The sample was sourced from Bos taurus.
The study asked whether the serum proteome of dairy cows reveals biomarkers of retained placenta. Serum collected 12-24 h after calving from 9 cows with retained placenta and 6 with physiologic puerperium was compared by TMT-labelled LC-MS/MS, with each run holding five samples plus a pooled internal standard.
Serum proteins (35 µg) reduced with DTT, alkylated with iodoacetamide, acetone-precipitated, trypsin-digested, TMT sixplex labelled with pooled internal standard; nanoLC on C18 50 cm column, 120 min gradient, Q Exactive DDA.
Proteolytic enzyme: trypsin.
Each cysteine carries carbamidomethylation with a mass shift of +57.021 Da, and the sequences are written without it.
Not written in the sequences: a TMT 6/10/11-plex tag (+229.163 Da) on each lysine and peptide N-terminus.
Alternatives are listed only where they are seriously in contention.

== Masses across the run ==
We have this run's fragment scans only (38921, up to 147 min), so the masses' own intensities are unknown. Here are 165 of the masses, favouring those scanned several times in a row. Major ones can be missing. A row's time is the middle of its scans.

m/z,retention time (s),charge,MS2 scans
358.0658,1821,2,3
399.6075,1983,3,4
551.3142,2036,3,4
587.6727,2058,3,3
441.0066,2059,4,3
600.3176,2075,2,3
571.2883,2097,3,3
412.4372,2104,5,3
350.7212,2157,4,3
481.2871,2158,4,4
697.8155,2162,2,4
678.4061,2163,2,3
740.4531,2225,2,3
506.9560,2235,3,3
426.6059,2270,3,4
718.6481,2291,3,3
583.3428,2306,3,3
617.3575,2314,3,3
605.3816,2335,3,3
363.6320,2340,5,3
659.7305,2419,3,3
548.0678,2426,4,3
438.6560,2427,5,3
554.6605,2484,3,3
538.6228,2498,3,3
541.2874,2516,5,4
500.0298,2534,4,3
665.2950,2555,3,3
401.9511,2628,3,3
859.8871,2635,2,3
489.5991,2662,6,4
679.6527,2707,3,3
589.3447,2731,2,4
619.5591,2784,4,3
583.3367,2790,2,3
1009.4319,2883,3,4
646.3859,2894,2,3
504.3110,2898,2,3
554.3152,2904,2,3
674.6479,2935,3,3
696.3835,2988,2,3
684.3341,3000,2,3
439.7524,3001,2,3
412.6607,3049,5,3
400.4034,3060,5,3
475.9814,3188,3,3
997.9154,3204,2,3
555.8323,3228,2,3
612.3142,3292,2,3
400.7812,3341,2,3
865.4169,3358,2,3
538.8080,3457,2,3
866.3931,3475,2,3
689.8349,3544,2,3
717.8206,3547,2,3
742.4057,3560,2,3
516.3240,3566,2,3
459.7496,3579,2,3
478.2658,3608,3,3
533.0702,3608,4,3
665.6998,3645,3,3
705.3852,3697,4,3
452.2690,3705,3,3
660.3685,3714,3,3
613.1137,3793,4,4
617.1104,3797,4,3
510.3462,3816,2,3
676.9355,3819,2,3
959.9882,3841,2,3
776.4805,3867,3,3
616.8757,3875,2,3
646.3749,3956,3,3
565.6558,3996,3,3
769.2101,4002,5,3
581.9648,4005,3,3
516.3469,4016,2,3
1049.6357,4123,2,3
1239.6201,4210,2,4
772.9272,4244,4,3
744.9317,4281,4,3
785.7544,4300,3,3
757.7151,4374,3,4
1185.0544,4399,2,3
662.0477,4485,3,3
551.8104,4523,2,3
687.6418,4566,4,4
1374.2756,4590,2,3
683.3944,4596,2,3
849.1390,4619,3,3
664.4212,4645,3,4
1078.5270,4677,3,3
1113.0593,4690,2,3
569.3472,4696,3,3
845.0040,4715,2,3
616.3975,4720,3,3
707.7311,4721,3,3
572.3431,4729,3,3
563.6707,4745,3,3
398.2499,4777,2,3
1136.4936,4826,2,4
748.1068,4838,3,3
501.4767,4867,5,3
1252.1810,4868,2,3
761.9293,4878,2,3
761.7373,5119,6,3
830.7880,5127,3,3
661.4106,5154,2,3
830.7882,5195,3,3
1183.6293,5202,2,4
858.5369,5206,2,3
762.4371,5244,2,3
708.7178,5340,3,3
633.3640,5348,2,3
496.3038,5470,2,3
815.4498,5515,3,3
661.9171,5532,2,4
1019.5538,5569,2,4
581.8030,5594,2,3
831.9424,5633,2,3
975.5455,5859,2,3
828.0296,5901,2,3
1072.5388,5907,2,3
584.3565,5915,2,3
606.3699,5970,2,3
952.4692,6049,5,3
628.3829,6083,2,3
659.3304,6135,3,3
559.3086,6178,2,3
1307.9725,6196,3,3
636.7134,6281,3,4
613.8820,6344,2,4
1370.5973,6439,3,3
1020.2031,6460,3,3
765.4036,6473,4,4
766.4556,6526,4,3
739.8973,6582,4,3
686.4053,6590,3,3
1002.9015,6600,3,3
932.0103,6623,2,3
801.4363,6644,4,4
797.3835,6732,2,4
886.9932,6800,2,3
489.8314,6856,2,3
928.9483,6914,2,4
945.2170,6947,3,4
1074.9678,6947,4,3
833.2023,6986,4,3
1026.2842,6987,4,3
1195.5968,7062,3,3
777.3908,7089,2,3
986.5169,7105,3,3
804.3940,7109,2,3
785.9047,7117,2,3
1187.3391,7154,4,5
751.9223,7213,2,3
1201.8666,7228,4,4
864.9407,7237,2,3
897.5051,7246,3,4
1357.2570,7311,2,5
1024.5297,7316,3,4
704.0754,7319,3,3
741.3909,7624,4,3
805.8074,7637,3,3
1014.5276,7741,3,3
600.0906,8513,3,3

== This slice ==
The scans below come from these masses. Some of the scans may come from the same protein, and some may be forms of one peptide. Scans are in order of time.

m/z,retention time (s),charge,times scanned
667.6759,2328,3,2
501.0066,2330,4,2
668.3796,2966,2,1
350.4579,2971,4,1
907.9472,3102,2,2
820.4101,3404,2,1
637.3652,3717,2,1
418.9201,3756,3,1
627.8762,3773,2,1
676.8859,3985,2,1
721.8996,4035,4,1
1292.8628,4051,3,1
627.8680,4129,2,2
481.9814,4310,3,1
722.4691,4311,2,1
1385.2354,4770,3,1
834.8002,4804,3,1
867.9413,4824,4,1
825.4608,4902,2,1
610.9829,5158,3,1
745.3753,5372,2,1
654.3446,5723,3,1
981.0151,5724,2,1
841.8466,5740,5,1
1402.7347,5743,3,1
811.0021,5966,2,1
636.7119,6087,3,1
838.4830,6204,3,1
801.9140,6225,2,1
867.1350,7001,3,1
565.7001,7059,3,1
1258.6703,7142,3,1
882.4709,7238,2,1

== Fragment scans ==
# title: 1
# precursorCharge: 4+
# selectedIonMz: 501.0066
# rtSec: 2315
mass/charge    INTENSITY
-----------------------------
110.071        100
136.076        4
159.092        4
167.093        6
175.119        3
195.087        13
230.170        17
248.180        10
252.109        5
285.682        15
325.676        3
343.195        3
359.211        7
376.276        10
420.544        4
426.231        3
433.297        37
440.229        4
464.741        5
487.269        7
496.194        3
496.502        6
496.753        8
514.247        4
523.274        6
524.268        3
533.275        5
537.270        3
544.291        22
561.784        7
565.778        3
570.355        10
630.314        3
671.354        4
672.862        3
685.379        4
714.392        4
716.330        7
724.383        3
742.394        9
Plausible peptides:
1) EQGPTHGHGWDHGK, probability 99%
Protein: Kininogen-1 (KNG1, P01044) (or a close relative)
Fragment matches: imm H = 110.071 | imm W = 159.092 | int HG-CO = 167.093 | int HG = 195.087 | cleaved tag = 230.170 | int GHG = 252.109 | y3++ = 285.682 | y4++ = 343.195 | b1 = 359.211 | y1 = 376.276 | y9+++ = 420.544 | y2 = 433.297 | b6++ = 440.229 | y6++ = 464.741 | b2 = 487.269 | int HGWD = 496.194 | precursor-H2O++++ = 496.502 | precursor-NH3++++ = 496.753 | y7-H2O++ = 524.268 | y7++ = 533.275 | b8++ = 537.270 | b3 = 544.291 | y8++ = 561.784 | b9++ = 565.778 | y3 = 570.355 | y9++ = 630.314 | y4 = 685.379 | a5 = 714.392 | b11++ = 716.330 | b5-H2O = 724.383 | b5 = 742.394

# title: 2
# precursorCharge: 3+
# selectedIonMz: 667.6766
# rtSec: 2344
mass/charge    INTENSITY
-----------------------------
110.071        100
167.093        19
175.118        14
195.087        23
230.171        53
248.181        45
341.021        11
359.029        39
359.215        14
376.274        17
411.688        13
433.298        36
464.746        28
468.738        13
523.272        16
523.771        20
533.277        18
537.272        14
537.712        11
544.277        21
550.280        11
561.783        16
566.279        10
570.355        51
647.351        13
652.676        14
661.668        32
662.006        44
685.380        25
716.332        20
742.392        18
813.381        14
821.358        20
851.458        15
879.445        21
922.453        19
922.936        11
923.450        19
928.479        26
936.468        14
The same neutral mass as scan 1, in a different charge state and at about the same time. Recurring here: that scan's b11++, y1, y2, y3, y4, y6++, y7++ and y8++.
Plausible peptides:
1) EQGPTHGHGWDHGK, probability 99%
Protein: Kininogen-1 (KNG1, P01044) (or a close relative)
Fragment matches: imm H = 110.071 | int HG-CO = 167.093 | int HG = 195.087 | cleaved tag = 230.171 | b1 = 359.215 | y1 = 376.274 | y2 = 433.298 | y6++ = 464.746 | b7++ = 468.738 | y7++ = 533.277 | b8++ = 537.272 | y8++ = 561.783 | y3 = 570.355 | precursor-H2O+++ = 661.668 | precursor-NH3+++ = 662.006 | y4 = 685.380 | b11++ = 716.332 | b5 = 742.392 | b13++ = 813.381 | a6 = 851.458 | b6 = 879.445 | y6 = 928.479 | b7 = 936.468

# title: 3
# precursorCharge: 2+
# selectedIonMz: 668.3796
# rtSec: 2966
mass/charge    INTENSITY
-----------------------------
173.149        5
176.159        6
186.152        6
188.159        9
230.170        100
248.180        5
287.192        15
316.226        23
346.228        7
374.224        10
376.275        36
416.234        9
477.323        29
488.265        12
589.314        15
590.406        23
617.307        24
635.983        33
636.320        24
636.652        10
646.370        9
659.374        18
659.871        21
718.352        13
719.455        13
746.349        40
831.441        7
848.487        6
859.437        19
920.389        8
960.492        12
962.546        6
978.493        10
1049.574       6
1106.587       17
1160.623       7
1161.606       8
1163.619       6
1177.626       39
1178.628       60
Plausible peptides:
1) GSNEELTK, probability 99%
Protein: Kininogen-1 (KNG1, P01044) (or a close relative)
Fragment matches: cleaved tag = 230.170 | b1 = 287.192 | a2 = 346.228 | b2 = 374.224 | y1 = 376.275 | y5-NH3++ = 416.234 | y2 = 477.323 | b3 = 488.265 | a4 = 589.314 | y3 = 590.406 | b4 = 617.307 | precursor-H2O++ = 659.374 | precursor-NH3++ = 659.871 | a5 = 718.352 | y4 = 719.455 | b5 = 746.349 | a6 = 831.441 | y5 = 848.487 | b6 = 859.437 | b7 = 960.492 | y6 = 962.546 | y7 = 1049.574

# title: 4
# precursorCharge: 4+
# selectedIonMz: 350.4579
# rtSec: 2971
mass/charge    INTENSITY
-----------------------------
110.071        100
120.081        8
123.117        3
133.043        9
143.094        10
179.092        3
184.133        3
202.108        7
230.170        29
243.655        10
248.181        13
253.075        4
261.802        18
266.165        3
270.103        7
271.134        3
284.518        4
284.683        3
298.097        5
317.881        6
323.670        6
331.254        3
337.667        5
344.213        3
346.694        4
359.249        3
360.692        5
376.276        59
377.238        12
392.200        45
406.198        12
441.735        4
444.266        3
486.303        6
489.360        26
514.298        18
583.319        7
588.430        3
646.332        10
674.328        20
Plausible peptides:
1) FHCHVLK, probability 99%
Protein: SERPINA10 protein (SERPINA10, A5PJ69)
Fragment matches: imm H = 110.071 | imm F = 120.081 | imm C(cam) = 133.043 | cleaved tag = 230.170 | int HC-CO = 270.103 | b4+++ = 271.134 | int HC = 298.097 | b3++ = 337.667 | y1-NH3 = 359.249 | y1 = 376.276 | b1 = 377.238 | b4++ = 406.198 | a2 = 486.303 | y2 = 489.360 | b2 = 514.298 | y3 = 588.430 | a3 = 646.332 | b3 = 674.328

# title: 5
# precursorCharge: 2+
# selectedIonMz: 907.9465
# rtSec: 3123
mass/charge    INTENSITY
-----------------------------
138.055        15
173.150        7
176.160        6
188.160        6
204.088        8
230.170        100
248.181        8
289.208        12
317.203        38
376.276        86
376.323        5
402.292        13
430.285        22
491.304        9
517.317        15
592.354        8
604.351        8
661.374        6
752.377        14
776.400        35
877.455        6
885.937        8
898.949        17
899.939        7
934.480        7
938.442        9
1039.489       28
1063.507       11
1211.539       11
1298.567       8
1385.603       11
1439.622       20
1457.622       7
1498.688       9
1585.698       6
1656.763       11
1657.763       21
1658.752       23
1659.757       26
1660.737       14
Plausible peptides:
1) SLSSGDTGECTDK, probability 99%
Protein: Kininogen-1 (KNG1, P01044) (or a close relative)
Fragment matches: cleaved tag = 230.170 | a1 = 289.208 | b1 = 317.203 | y1 = 376.276 | a2 = 402.292 | b2 = 430.285 | y2 = 491.304 | b3 = 517.317 | y3 = 592.354 | b4 = 604.351 | b5 = 661.374 | y4 = 752.377 | b6 = 776.400 | b7 = 877.455 | precursor-H2O++ = 898.949 | b8 = 934.480 | y6 = 938.442 | y7 = 1039.489 | b9 = 1063.507 | y9 = 1211.539 | y10 = 1298.567 | y11 = 1385.603 | b12 = 1439.622 | y12 = 1498.688

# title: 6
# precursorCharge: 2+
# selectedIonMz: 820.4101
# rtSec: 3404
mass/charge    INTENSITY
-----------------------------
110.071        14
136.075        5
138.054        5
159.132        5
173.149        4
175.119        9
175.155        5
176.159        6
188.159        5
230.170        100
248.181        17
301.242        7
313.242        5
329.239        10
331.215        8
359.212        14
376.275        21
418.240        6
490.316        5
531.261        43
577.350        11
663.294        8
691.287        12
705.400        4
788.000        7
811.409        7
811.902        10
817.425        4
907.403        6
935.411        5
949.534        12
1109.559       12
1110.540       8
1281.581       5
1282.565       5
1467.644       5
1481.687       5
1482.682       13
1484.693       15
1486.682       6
Plausible peptides:
1) EGDCPFQSNK, probability 99%
Protein: Kininogen-1 (KNG1, P01044) (or a close relative)
Fragment matches: cleaved tag = 230.170 | a1 = 331.215 | b1 = 359.212 | y1 = 376.275 | y2 = 490.316 | b3 = 531.261 | y3 = 577.350 | a4 = 663.294 | b4 = 691.287 | y4 = 705.400 | precursor-H2O++ = 811.409 | precursor-NH3++ = 811.902 | b6 = 935.411 | y6 = 949.534 | y7 = 1109.559

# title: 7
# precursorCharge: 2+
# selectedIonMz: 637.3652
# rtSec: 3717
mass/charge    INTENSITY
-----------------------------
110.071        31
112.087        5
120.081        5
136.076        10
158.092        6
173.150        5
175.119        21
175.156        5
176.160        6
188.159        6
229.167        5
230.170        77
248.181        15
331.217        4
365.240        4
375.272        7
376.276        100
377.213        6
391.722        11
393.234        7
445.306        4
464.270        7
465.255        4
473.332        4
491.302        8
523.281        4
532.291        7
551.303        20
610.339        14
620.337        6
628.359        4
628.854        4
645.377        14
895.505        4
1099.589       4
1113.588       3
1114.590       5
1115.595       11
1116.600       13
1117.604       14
Plausible peptides:
1) SSGALHFLGR, probability 99%
Protein: Angiotensinogen (AGT, P01017)
Fragment matches: imm H = 110.071 | imm R-NH3 = 112.087 | imm F = 120.081 | y1-NH3 = 158.092 | y1 = 175.119 | cleaved tag = 230.170 | b6++ = 391.722 | b7++ = 465.255 | b4 = 532.291 | precursor-H2O++ = 628.359 | precursor-NH3++ = 628.854 | b5 = 645.377

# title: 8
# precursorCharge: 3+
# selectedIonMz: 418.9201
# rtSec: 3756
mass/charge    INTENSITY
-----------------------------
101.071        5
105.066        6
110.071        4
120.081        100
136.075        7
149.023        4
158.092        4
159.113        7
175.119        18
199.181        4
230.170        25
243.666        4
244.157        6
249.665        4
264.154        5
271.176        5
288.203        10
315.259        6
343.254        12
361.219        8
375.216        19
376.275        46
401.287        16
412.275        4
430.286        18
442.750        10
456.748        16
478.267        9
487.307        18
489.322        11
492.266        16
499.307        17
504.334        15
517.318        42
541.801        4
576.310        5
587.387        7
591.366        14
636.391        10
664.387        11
Plausible peptides:
1) ISSFSQK, probability 99%
Protein: Kininogen-1 (KNG1, P01044) (or a close relative)
Fragment matches: imm Q = 101.071 | imm F = 120.081 | cleaved tag = 230.170 | y2-NH3++ = 244.157 | a1 = 315.259 | b1 = 343.254 | y1 = 376.275 | b2-H2O = 412.275 | b2 = 430.286 | y6++ = 456.748 | y2-NH3 = 487.307 | a3 = 489.322 | b3-H2O = 499.307 | y2 = 504.334 | b3 = 517.318 | y3 = 591.366 | a4 = 636.391 | b4 = 664.387

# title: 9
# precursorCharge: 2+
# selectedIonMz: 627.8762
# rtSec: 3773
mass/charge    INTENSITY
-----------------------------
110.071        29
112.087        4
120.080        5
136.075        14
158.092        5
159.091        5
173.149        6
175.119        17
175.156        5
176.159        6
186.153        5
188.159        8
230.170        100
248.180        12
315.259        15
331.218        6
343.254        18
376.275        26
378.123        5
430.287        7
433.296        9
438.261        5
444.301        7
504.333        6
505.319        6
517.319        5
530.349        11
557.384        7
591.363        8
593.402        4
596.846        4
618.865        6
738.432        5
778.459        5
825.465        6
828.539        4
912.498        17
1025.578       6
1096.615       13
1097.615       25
Same neutral mass as scan 8, at another charge and at about the same time. Shared peaks include scan 8's b1, b2, b3, y1, y2 and y3.
Plausible peptides:
1) ISSFSQK, probability 99%
Protein: Kininogen-1 (KNG1, P01044) (or a close relative)
Fragment matches: imm F = 120.080 | cleaved tag = 230.170 | a1 = 315.259 | b1 = 343.254 | y1 = 376.275 | b2 = 430.287 | y2 = 504.333 | b3 = 517.319 | y3 = 591.363 | precursor-H2O++ = 618.865 | y4 = 738.432 | y5 = 825.465 | y6 = 912.498

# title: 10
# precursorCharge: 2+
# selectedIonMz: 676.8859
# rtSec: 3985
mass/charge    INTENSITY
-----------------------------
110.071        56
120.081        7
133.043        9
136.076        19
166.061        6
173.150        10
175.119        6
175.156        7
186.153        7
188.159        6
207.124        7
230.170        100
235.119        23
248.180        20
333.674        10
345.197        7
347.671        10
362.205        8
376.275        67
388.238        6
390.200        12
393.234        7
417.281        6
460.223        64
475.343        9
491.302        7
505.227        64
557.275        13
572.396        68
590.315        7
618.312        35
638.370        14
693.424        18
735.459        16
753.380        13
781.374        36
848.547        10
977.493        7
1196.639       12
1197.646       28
Plausible peptides:
1) CDLYPVK, probability 99%
Protein: Kininogen-1 (KNG1, P01044)
Fragment matches: imm C(cam) = 133.043 | imm Y = 136.076 | cleaved tag = 230.170 | a1 = 362.205 | y1 = 376.275 | b1 = 390.200 | y2 = 475.343 | b2 = 505.227 | y3 = 572.396 | a3 = 590.315 | b3 = 618.312 | y4 = 735.459 | a4 = 753.380 | b4 = 781.374 | y5 = 848.547 | b6 = 977.493

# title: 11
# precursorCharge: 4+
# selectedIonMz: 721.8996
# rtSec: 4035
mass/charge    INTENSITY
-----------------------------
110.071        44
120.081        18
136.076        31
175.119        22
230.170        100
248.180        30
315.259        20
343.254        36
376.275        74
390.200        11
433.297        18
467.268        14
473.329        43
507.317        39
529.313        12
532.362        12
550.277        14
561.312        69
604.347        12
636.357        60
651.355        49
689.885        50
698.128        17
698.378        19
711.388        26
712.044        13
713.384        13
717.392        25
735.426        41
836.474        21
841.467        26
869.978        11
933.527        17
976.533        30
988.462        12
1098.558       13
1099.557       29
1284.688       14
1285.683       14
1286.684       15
Plausible peptides:
1) CPSRPWKPVN(+0.98)GVNPTVEMK, probability 90%
Protein: Kininogen-1 (KNG1, P01044) (or a close relative)
Fragment matches: cleaved tag = 230.170 | y1 = 376.275 | b1 = 390.200 | y6++ = 467.268 | y2 = 507.317 | b10+++ = 561.312 | y3 = 636.357 | b13+++ = 651.355 | b15+++ = 717.392 | y4 = 735.426 | y5 = 836.474 | b10++ = 841.467 | b11++ = 869.978 | y6 = 933.527 | b13++ = 976.533

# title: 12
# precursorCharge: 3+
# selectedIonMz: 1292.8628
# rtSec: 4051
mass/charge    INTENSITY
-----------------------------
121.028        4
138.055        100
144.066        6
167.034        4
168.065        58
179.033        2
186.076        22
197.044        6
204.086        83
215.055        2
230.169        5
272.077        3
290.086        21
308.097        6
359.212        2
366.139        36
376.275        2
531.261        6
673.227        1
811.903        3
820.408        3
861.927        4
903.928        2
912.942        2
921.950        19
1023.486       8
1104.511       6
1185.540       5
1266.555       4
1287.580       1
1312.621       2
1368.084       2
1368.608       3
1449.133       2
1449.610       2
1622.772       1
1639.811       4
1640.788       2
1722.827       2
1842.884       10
Plausible peptides:
1) EGDCPFQSN(+2236.76)K, probability 90%
Protein: Kininogen-1 (KNG1, P01044) (or a close relative)
Fragment matches: oxonium HexNAc fragment = 138.055 | oxonium HexNAc fragment = 144.066 | oxonium HexNAc-2H2O = 168.065 | oxonium HexNAc-H2O = 186.076 | oxonium HexNAc = 204.086 | cleaved tag = 230.169 | oxonium NeuGc-H2O = 290.086 | oxonium NeuGc = 308.097 | b1 = 359.212 | oxonium HexHexNAc = 366.139 | y1 = 376.275 | b3 = 531.261 | Y0++ = 820.408 | Y1++ = 921.950 | Y2++ = 1023.486 | Y3++ = 1104.511 | Y4++ = 1185.540 | Y5++ = 1266.555 | Y0 = 1639.811 | Y1 = 1842.884

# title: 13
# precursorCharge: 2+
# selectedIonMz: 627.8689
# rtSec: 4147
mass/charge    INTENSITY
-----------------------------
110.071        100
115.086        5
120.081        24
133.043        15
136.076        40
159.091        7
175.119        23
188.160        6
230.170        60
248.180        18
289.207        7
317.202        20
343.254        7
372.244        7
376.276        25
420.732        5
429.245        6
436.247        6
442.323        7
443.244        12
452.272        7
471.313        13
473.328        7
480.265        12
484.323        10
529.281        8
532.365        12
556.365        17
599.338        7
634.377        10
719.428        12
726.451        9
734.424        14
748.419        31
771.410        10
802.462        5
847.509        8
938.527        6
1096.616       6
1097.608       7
Plausible peptides:
1) SPDLEPVLR, probability 98%
Protein: Kininogen-1 (KNG1, P01044) (or a close relative)
Fragment matches: y1 = 175.119 | cleaved tag = 230.170 | a1 = 289.207 | b1 = 317.202 | y4 = 484.323 | b3 = 529.281 | y6 = 726.451 | b5 = 771.410 | y8 = 938.527
Another precursor seems to contribute: AAVYNHFISDGVK/3 at m/z 627.02, with b2 = 372.244 | y1 = 376.276 | b3 = 471.313 | y3 = 532.365 | b4 = 634.377 | y5 = 734.424 | b5 = 748.419 | y6 = 847.509

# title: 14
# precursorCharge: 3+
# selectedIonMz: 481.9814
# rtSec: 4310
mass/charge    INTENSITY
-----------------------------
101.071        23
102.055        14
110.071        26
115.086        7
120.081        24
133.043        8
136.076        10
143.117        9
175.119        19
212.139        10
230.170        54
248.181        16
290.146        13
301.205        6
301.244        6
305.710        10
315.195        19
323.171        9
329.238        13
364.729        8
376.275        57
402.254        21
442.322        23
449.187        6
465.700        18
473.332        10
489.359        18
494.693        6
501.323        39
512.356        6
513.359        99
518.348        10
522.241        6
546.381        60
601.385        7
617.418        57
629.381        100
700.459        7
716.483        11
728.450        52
Plausible peptides:
1) ATVQVVAGLK, probability 99%
Protein: Kininogen-1 (KNG1, P01044)
Fragment matches: imm Q = 101.071 | cleaved tag = 230.170 | b1 = 301.205 | y1 = 376.275 | b2 = 402.254 | a3 = 473.332 | y2 = 489.359 | b3 = 501.323 | y3 = 546.381 | a4 = 601.385 | y4 = 617.418 | b4 = 629.381 | a5 = 700.459 | y5 = 716.483 | b5 = 728.450

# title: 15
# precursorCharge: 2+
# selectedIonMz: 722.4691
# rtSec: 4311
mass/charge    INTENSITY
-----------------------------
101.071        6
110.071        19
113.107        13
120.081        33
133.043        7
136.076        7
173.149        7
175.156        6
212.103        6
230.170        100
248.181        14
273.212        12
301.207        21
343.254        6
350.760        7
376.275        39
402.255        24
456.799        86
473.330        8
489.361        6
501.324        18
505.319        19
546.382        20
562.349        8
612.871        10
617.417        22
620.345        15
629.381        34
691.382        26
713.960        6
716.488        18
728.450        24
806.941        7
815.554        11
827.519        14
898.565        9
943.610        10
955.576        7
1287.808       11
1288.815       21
Same neutral mass as scan 14, at another charge and at about the same time. The peaks in common include that scan's b3, b4, b5, y1, y2, y3, y4 and y5.
Plausible peptides:
1) ATVQVVAGLK, probability 99%
Protein: Kininogen-1 (KNG1, P01044)
Fragment matches: imm Q = 101.071 | cleaved tag = 230.170 | a1 = 273.212 | b1 = 301.207 | y1 = 376.275 | b2 = 402.255 | a3 = 473.330 | y2 = 489.361 | b3 = 501.324 | y3 = 546.382 | y4 = 617.417 | b4 = 629.381 | precursor-NH3++ = 713.960 | y5 = 716.488 | b5 = 728.450 | y6 = 815.554 | b6 = 827.519 | b7 = 898.565 | y7 = 943.610 | b8 = 955.576

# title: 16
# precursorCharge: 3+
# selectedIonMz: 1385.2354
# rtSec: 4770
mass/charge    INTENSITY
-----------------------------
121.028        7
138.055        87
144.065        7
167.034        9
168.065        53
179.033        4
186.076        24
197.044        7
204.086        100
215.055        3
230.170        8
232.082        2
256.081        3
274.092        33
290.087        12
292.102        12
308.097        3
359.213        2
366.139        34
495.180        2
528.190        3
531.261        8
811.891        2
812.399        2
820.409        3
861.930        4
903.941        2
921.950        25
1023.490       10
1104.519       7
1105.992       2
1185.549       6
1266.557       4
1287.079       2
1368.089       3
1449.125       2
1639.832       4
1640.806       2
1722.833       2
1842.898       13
Plausible peptides:
1) EGDCPFQSN(+2511.86)K at M+2, probability 90%
Protein: Kininogen-1 (KNG1, P01044) (or a close relative)
Fragment matches: oxonium HexNAc fragment = 138.055 | oxonium HexNAc fragment = 144.065 | oxonium HexNAc-2H2O = 168.065 | oxonium HexNAc-H2O = 186.076 | oxonium HexNAc = 204.086 | cleaved tag = 230.170 | oxonium NeuAc-H2O = 274.092 | oxonium NeuGc-H2O = 290.087 | oxonium NeuAc = 292.102 | oxonium NeuGc = 308.097 | b1 = 359.213 | oxonium HexHexNAc = 366.139 | oxonium Hex2HexNAc = 528.190 | b3 = 531.261 | Y0++ = 820.409 | Y1++ = 921.950 | Y2++ = 1023.490 | Y3++ = 1104.519 | Y4++ = 1185.549 | Y5++ = 1266.557 | Y0 = 1639.832 | Y1 = 1842.898

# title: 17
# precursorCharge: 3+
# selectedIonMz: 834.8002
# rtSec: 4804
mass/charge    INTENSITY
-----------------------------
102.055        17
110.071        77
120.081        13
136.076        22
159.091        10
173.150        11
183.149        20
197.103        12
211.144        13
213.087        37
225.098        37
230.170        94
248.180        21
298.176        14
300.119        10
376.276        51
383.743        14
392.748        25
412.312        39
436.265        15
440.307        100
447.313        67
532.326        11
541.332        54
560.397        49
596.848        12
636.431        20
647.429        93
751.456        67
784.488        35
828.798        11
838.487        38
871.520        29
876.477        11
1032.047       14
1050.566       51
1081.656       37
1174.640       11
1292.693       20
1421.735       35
Plausible peptides:
1) PIPVDSPDLEEPLSHSIAK, probability 99%
Protein: Kininogen-1 (KNG1, P01044)
Fragment matches: imm E = 102.055 | imm H = 110.071 | int IP-CO = 183.149 | int SH-CO = 197.103 | int IP = 211.144 | int PD = 213.087 | int SH = 225.098 | cleaved tag = 230.170 | int PLS = 298.176 | int DSP = 300.119 | y1 = 376.276 | y5-H2O++ = 383.743 | y5++ = 392.748 | a2 = 412.312 | y6++ = 436.265 | b2 = 440.307 | y2 = 447.313 | y8-H2O++ = 532.326 | y8++ = 541.332 | y3 = 560.397 | y9-H2O++ = 596.848 | b4 = 636.431 | y4 = 647.429 | b5 = 751.456 | y5 = 784.488 | precursor-H2O+++ = 828.798 | b6 = 838.487 | y6 = 871.520 | y14++ = 876.477 | y17++ = 1032.047 | b8 = 1050.566 | y8 = 1081.656 | b10 = 1292.693 | b11 = 1421.735

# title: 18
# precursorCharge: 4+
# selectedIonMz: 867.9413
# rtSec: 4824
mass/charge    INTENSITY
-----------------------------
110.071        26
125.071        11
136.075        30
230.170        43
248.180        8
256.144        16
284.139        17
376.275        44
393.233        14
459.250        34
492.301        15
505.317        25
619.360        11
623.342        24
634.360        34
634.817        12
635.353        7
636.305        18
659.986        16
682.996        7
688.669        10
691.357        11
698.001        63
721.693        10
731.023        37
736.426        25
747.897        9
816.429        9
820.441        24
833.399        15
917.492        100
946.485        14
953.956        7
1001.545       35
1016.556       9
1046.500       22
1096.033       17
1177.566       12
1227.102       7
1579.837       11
Plausible peptides:
1) SCEINIHGQILHCDANVYVVPWEEK, probability 99%
Protein: Kininogen-1 (KNG1, P01044) (or a close relative)
Fragment matches: imm H = 110.071 | imm Y = 136.075 | cleaved tag = 230.170 | int PW-CO = 256.144 | int PW = 284.139 | y1 = 376.275 | y5++ = 459.250 | y2 = 505.317 | y3 = 634.360 | b9++ = 634.817 | b14+++ = 636.305 | b15+++ = 659.986 | b10++ = 691.357 | b16+++ = 698.001 | b17+++ = 731.023 | b11++ = 747.897 | b12++ = 816.429 | y4 = 820.441 | b5 = 833.399 | y5 = 917.492 | b6 = 946.485 | b14++ = 953.956 | y6 = 1016.556 | b16++ = 1046.500 | b17++ = 1096.033 | b18++ = 1177.566 | b19++ = 1227.102

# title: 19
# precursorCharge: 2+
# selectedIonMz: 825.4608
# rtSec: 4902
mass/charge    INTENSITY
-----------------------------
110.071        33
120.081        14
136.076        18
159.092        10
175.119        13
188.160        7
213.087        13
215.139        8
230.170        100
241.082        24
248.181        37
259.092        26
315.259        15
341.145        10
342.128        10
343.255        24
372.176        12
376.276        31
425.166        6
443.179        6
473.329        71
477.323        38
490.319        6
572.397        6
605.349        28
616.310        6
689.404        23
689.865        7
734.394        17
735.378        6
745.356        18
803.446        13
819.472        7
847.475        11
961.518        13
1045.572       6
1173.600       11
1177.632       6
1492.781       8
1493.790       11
Plausible peptides:
1) LFDEINPDTK, probability 99%
Protein: SERPINA10 protein (SERPINA10, A5PJ69)
Fragment matches: imm F = 120.081 | cleaved tag = 230.170 | a1 = 315.259 | b1 = 343.255 | y1 = 376.276 | y2 = 477.323 | b2 = 490.319 | b3 = 605.349 | y4 = 689.404 | b4 = 734.394 | y5 = 803.446 | b5 = 847.475 | b6 = 961.518 | y7 = 1045.572 | b8 = 1173.600

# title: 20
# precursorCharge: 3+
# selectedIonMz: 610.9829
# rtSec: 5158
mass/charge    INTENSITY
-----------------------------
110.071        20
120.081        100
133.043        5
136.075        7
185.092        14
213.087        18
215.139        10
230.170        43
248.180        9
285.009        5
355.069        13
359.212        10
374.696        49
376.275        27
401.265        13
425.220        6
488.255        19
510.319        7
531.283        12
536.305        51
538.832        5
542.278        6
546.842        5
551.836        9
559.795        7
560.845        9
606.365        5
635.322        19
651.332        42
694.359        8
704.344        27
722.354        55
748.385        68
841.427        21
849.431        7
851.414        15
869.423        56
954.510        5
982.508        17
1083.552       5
Plausible peptides:
1) EEFSFLTPDCK, probability 99%
Protein: Kininogen-1 (KNG1, P01044) (or a close relative)
Fragment matches: imm F = 120.081 | imm C(cam) = 133.043 | int PD-CO = 185.092 | int PD = 213.087 | int LT = 215.139 | cleaved tag = 230.170 | b1 = 359.212 | y4++ = 374.696 | y1 = 376.275 | y5++ = 425.220 | b2 = 488.255 | y2 = 536.305 | b3 = 635.322 | y3 = 651.332 | a4 = 694.359 | b4-H2O = 704.344 | b4 = 722.354 | y4 = 748.385 | a5 = 841.427 | y5 = 849.431 | b5-H2O = 851.414 | b5 = 869.423 | a6 = 954.510 | b6 = 982.508 | b7 = 1083.552

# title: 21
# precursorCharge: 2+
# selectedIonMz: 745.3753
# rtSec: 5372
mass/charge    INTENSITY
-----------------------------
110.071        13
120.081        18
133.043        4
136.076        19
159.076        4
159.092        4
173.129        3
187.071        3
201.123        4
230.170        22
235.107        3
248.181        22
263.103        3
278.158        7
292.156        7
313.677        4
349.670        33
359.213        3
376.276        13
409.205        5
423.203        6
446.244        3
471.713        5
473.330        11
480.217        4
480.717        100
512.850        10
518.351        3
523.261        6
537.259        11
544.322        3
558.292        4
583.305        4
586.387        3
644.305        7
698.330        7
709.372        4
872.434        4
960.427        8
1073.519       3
Plausible peptides:
1) ESHDFDLVDAL, probability 99%
Protein: Kininogen-1 (KNG1, P01044) (or a close relative)
Fragment matches: imm H = 110.071 | imm F = 120.081 | int DA-CO = 159.076 | int DA = 187.071 | cleaved tag = 230.170 | int DF-CO = 235.107 | int DF = 263.103 | b1 = 359.213 | b5++ = 423.203 | b2 = 446.244 | b6-H2O++ = 471.713 | b6++ = 480.717 | b7++ = 537.259 | b3 = 583.305 | b9++ = 644.305 | b4 = 698.330 | b6 = 960.427 | b7 = 1073.519

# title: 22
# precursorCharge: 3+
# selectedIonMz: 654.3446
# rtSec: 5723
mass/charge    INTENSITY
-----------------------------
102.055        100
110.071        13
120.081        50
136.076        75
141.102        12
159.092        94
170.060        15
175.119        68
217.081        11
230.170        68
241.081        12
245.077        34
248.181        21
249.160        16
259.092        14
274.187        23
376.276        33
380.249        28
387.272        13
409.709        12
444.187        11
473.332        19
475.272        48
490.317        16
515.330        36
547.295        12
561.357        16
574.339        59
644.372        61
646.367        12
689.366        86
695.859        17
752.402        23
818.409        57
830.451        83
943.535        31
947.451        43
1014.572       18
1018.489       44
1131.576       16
Plausible peptides:
1) SSAVDEEALWEQLVR, probability 99%
Protein: Angiotensinogen (AGT, P01017)
Fragment matches: imm E = 102.055 | imm W = 159.092 | y1 = 175.119 | int DE-CO = 217.081 | cleaved tag = 230.170 | int EE-H2O = 241.081 | int DE = 245.077 | int EE = 259.092 | y2 = 274.187 | y3 = 387.272 | int WEQ = 444.187 | b3 = 475.272 | y4 = 515.330 | b4 = 574.339 | y5 = 644.372 | b5 = 689.366 | b6 = 818.409 | y6 = 830.451 | y7 = 943.535 | b7 = 947.451 | y8 = 1014.572 | b8 = 1018.489 | b9 = 1131.576

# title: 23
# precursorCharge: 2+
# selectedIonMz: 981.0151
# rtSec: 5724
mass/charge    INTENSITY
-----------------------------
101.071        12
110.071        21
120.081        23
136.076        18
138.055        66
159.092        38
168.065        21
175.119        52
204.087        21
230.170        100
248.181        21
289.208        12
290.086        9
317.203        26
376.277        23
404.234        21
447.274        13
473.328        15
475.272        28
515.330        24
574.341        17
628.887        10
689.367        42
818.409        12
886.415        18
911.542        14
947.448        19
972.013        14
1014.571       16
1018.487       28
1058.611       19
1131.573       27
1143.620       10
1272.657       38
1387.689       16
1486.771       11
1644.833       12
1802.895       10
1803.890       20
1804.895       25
The same neutral mass as scan 22, at another charge and at about the same time. Shared peaks include scan 22's b5, b6, b7, b8, b9, y1, y4 and y8.
Plausible peptides:
1) SSAVDEEALWEQLVR, probability 99%
Protein: Angiotensinogen (AGT, P01017)
Fragment matches: imm Q = 101.071 | imm W = 159.092 | y1 = 175.119 | cleaved tag = 230.170 | a1 = 289.208 | b1 = 317.203 | b2 = 404.234 | a3 = 447.274 | b3 = 475.272 | y4 = 515.330 | b4 = 574.341 | b5 = 689.367 | b6 = 818.409 | b7 = 947.448 | precursor-H2O++ = 972.013 | y8 = 1014.571 | b8 = 1018.487 | b9 = 1131.573 | y9 = 1143.620 | y10 = 1272.657 | y11 = 1387.689 | y12 = 1486.771 | y14 = 1644.833

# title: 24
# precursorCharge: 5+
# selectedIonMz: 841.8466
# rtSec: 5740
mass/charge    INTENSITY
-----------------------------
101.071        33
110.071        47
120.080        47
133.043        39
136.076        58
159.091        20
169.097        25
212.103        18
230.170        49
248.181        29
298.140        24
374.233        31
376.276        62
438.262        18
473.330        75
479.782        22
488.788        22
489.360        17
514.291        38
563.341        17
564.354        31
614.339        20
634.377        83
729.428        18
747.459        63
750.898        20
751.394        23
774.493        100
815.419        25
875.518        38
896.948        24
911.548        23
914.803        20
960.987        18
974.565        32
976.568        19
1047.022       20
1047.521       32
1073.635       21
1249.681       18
Plausible peptides:
1) FSVAIQTCLITPAEGPVVTAQYECLGCVHPISTK, probability 99%
Protein: Kininogen-1 (KNG1, P01044) (or a close relative)
Fragment matches: imm Q = 101.071 | imm H = 110.071 | imm F = 120.080 | imm C(cam) = 133.043 | imm Y = 136.076 | int PA = 169.097 | cleaved tag = 230.170 | int PAE = 298.140 | y1 = 376.276 | b3 = 563.341 | y3 = 564.354 | y9++ = 614.339 | b4 = 634.377 | b5 = 747.459 | y11++ = 750.898 | y11++ M+1 = 751.394 | y5 = 774.493 | y12++ = 815.419 | b6 = 875.518 | y13++ = 896.948 | y6 = 911.548 | y23+++ = 914.803 | y14++ = 960.987 | b7 = 976.568 | y16++ = 1047.022 | y16++ M+1 = 1047.521 | b9 = 1249.681

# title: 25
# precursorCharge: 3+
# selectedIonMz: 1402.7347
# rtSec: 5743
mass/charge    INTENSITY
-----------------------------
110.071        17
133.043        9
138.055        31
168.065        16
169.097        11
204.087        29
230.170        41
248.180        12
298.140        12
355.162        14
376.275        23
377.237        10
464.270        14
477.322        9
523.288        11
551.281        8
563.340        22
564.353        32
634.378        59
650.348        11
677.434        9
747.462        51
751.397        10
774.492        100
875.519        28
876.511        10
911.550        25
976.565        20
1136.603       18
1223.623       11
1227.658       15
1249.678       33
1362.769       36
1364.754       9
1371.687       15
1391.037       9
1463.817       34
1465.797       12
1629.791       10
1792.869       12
Plausible peptides:
1) FSVAIQTCLITPAEGPVVTAQYECLGCVHPISTK at M+1, probability 98%
Protein: Kininogen-1 (KNG1, P01044) (or a close relative)
Fragment matches: imm H = 110.071 | imm C(cam) = 133.043 | int PA = 169.097 | cleaved tag = 230.170 | int PAE = 298.140 | int PAEG = 355.162 | y1 = 376.275 | b1 = 377.237 | b2 = 464.270 | y2 = 477.322 | int PAEGPV = 551.281 | b3 = 563.340 | y3 = 564.353 | b4 = 634.378 | y4 = 677.434 | b5 = 747.462 | y5 = 774.492 | b6 = 875.519 | y6 = 911.550 | b7 = 976.565 | b8 = 1136.603 | y9 = 1227.658 | b9 = 1249.678 | b10 = 1362.769 | y23++ = 1371.687 | b11 = 1463.817 | y13 = 1792.869

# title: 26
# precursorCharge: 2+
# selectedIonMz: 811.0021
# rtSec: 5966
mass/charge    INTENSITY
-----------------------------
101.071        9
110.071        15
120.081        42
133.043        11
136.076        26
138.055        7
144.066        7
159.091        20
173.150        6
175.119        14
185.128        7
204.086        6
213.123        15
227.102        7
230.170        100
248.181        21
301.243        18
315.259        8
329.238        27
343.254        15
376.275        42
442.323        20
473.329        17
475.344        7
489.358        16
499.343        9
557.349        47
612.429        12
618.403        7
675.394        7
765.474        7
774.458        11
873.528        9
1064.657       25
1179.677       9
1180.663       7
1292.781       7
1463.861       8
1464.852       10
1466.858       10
Plausible peptides:
1) VLN(+0.98)SVLFELK, probability 99%
Protein: Angiotensinogen (AGT, P01017)
Fragment matches: imm F = 120.081 | cleaved tag = 230.170 | a1 = 301.243 | b1 = 329.238 | y1 = 376.275 | b2 = 442.323 | y2 = 489.358 | b3 = 557.349 | y3 = 618.403 | y4 = 765.474 | y7 = 1064.657 | y8 = 1179.677 | y9 = 1292.781

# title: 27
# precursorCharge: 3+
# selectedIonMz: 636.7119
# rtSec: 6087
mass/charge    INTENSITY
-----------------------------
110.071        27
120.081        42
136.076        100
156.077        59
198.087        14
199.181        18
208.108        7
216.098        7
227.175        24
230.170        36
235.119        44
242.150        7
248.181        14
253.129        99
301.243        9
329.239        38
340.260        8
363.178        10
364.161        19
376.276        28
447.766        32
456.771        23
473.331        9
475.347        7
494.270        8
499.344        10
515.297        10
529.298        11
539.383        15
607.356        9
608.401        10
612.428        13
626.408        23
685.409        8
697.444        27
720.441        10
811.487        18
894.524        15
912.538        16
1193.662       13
Plausible peptides:
1) VPLSANTYLLLIQPH, probability 99%
Protein: Angiotensinogen (AGT, P01017)
Fragment matches: imm H = 110.071 | imm Y = 136.076 | y1 = 156.077 | int NT-H2O = 198.087 | int LL-CO = 199.181 | int NT = 216.098 | int LL = 227.175 | cleaved tag = 230.170 | y2-H2O = 235.119 | int IQ = 242.150 | y2 = 253.129 | a1 = 301.243 | b1 = 329.239 | int LLL = 340.260 | y3-H2O = 363.178 | y3-NH3 = 364.161 | y4 = 494.270 | y5 = 607.356 | b4-H2O = 608.401 | b4 = 626.408 | b5 = 697.444 | y6 = 720.441 | b6 = 811.487 | b7-H2O = 894.524 | b7 = 912.538 | y10-H2O = 1193.662

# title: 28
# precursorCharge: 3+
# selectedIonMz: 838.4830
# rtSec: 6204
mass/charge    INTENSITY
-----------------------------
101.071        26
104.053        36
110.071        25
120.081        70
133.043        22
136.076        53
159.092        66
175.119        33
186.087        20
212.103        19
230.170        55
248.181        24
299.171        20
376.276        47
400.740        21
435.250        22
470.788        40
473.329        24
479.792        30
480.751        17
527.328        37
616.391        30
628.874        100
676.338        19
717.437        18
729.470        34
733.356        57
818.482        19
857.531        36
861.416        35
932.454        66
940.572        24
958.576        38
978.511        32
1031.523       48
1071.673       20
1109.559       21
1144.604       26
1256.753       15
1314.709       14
Plausible peptides:
1) VLSSLQTIQGLLVAQGGASSQAR, probability 99%
Protein: Angiotensinogen (AGT, P01017)
Fragment matches: imm Q = 101.071 | y1 = 175.119 | int GGA = 186.087 | cleaved tag = 230.170 | int IQG = 299.171 | b4 = 616.391 | y7 = 676.338 | b5 = 729.470 | y8 = 733.356 | b6 = 857.531 | y9 = 861.416 | y10 = 932.454 | b7-H2O = 940.572 | b7 = 958.576 | y11 = 1031.523 | b8 = 1071.673 | y12 = 1144.604 | b10 = 1256.753 | y14 = 1314.709

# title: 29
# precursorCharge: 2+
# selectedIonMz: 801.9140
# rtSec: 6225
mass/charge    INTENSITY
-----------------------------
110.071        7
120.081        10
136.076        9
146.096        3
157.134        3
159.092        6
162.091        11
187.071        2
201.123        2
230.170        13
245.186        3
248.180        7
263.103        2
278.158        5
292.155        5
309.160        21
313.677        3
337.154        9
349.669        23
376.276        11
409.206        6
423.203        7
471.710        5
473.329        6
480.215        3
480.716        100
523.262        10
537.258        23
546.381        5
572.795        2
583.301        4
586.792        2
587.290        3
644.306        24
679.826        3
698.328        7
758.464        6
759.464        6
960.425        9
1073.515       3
Compared with scan 21, this peptide measures about 113.08 Da heavier. Shared peaks include that scan's b3, b4, b6, b6++, b7, b7++ and b9++.
Plausible peptides:
1) ESHDFDLVDALL, probability 99%
Protein: Kininogen-1 (KNG1, P01044) (or a close relative)
Fragment matches: imm H = 110.071 | imm F = 120.081 | int DA = 187.071 | cleaved tag = 230.170 | y2 = 245.186 | int DF = 263.103 | b6-H2O++ = 471.710 | b6++ = 480.716 | b7++ = 537.258 | b3 = 583.301 | b8++ = 586.792 | b8++ M+1 = 587.290 | b9++ = 644.306 | b10++ = 679.826 | b4 = 698.328 | b6 = 960.425 | b7 = 1073.515

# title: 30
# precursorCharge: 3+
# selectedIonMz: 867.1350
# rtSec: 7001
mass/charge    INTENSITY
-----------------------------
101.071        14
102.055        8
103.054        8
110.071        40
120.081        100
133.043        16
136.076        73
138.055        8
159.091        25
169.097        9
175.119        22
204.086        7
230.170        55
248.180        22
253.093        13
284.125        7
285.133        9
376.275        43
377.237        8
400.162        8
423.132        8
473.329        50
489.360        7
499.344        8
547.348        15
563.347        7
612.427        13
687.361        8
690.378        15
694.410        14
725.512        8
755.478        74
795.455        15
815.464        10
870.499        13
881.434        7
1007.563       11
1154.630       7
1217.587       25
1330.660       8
Plausible peptides:
1) FGIFTCFDILFHDPAVTLVR at M+2, probability 99%
Protein: Pantetheinase (VNN1, Q58CQ9)
Fragment matches: imm H = 110.071 | imm F = 120.081 | imm C(cam) = 133.043 | int PA = 169.097 | y1 = 175.119 | cleaved tag = 230.170 | int HD = 253.093 | int DPA = 284.125 | int FH = 285.133 | b1 = 377.237 | int FHD = 400.162 | int CFD = 423.132 | b3 = 547.348 | b4 = 694.410 | y7 = 755.478 | b5 = 795.455 | y8 = 870.499 | y9 = 1007.563 | y10 = 1154.630 | b8 = 1217.587 | b9 = 1330.660

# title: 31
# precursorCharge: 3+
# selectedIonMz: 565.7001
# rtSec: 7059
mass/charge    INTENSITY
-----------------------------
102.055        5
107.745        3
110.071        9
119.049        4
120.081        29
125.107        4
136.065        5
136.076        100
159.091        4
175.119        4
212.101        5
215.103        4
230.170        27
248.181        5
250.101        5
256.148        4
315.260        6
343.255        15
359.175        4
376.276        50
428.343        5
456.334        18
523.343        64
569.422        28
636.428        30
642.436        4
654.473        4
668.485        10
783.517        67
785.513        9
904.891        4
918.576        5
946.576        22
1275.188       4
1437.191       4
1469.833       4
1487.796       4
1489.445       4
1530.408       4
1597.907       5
Plausible peptides:
1) LILVDYILFK, probability 99%
Protein: SERPINA10 protein (SERPINA10, A5PJ69)
Fragment matches: imm F = 120.081 | imm Y = 136.076 | int VD = 215.103 | cleaved tag = 230.170 | a1 = 315.260 | b1 = 343.255 | y1 = 376.276 | a2 = 428.343 | b2 = 456.334 | y2 = 523.343 | b3 = 569.422 | y3 = 636.428 | b4 = 668.485 | b5 = 783.517 | b6 = 946.576

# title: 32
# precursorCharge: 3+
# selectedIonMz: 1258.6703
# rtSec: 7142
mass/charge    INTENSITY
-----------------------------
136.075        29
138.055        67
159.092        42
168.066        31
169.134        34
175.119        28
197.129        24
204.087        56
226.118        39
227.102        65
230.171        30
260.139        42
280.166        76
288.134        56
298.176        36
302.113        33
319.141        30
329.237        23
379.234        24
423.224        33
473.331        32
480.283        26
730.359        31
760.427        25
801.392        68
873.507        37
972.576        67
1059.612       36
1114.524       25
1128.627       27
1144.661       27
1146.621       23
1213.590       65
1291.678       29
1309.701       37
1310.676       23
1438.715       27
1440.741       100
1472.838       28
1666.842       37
Plausible peptides:
1) ADGEQAPESVPQPAGPEALEVTLNSPFLLAVLER, probability 60%
2) something else, probability 40%
Protein: Angiotensinogen (AGT, P01017), if the peptide is right
Fragment matches: y1 = 175.119 | cleaved tag = 230.171 | b5 = 730.359 | b6 = 801.392 | b9 = 1114.524 | y10 = 1144.661 | b10 = 1213.590 | b12 = 1438.715 | y13 = 1472.838

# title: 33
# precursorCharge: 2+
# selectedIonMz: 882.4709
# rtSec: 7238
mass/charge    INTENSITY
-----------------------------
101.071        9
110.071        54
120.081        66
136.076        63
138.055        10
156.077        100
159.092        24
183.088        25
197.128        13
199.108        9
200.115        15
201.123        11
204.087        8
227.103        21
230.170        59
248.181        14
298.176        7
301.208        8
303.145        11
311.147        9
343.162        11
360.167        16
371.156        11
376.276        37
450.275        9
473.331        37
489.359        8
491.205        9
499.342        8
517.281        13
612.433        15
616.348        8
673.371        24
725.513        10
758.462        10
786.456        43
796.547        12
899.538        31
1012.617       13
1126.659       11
Plausible peptides:
1) ASEVGLLLNFMGFH, probability 99%
Protein: Angiotensinogen (AGT, P01017)
Fragment matches: imm H = 110.071 | imm F = 120.081 | y1 = 156.077 | cleaved tag = 230.170 | b1 = 301.208 | y2 = 303.145 | y3 = 360.167 | y4 = 491.205 | b3 = 517.281 | b4 = 616.348 | b5 = 673.371 | a6 = 758.462 | b6 = 786.456 | b7 = 899.538 | b8 = 1012.617 | b9 = 1126.659

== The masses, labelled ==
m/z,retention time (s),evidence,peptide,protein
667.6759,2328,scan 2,EQGPTHGHGWDHGK,KNG1 (or a close relative)
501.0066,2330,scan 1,EQGPTHGHGWDHGK,KNG1 (or a close relative)
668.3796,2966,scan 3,GSNEELTK,KNG1 (or a close relative)
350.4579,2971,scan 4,FHCHVLK,SERPINA10
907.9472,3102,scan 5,SLSSGDTGECTDK,KNG1 (or a close relative)
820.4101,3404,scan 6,EGDCPFQSNK,KNG1 (or a close relative)
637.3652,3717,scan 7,SSGALHFLGR,AGT
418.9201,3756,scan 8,ISSFSQK,KNG1 (or a close relative)
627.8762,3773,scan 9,ISSFSQK,KNG1 (or a close relative)
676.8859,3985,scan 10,CDLYPVK,KNG1
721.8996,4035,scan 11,CPSRPWKPVN(+0.98)GVNPTVEMK,KNG1 (or a close relative)
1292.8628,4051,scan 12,EGDCPFQSN(+2236.76)K,KNG1 (or a close relative)
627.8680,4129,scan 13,SPDLEPVLR,KNG1 (or a close relative)
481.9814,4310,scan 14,ATVQVVAGLK,KNG1
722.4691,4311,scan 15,ATVQVVAGLK,KNG1
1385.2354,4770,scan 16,EGDCPFQSN(+2511.86)K at M+2,KNG1 (or a close relative)
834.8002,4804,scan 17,PIPVDSPDLEEPLSHSIAK,KNG1
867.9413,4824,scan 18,SCEINIHGQILHCDANVYVVPWEEK,KNG1 (or a close relative)
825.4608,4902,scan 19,LFDEINPDTK,SERPINA10
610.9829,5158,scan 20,EEFSFLTPDCK,KNG1 (or a close relative)
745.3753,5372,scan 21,ESHDFDLVDAL,KNG1 (or a close relative)
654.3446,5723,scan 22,SSAVDEEALWEQLVR,AGT
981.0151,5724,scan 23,SSAVDEEALWEQLVR,AGT
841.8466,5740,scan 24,FSVAIQTCLITPAEGPVVTAQYECLGCVHPISTK,KNG1 (or a close relative)
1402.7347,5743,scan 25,FSVAIQTCLITPAEGPVVTAQYECLGCVHPISTK at M+1,KNG1 (or a close relative)
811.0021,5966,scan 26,VLN(+0.98)SVLFELK,AGT
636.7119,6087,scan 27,VPLSANTYLLLIQPH,AGT
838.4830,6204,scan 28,VLSSLQTIQGLLVAQGGASSQAR,AGT
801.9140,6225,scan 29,ESHDFDLVDALL,KNG1 (or a close relative)
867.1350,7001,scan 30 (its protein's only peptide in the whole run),FGIFTCFDILFHDPAVTLVR at M+2,VNN1 (rests on one peptide)
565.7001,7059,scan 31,LILVDYILFK,SERPINA10
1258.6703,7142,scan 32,ADGEQAPESVPQPAGPEALEVTLNSPFLLAVLER (uncertain),"AGT, if the peptide is right"
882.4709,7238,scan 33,ASEVGLLLNFMGFH,AGT

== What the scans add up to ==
- Scans 1, 2, 3, 5, 6, 8, 9, 10, 11, 12, 13, 14, 15, 16, 17, 18, 20, 21, 24, 25 and 29: 15 peptides of Kininogen-1 (KNG1, P01044). These scans cover residues 79-88, 118-160, 208-231, 240-253, 269-287, 306-315, 330-362, 421-434 and 591-621 of its 621 residues. 12 of the peptides could also come from a close relative.
- Scans 4, 19 and 31: 3 peptides of SERPINA10 protein (SERPINA10, A5PJ69). These scans cover residues 228-247 and 291-297 of its 452 residues.
- Scans 7, 22, 23, 26, 27, 28 and 33: 6 peptides of Angiotensinogen (AGT, P01017). These scans cover residues 67-81, 94-107, 170-192, 325-339, 415-424 and 459-468 of its 476 residues. Scan 32 may belong here too.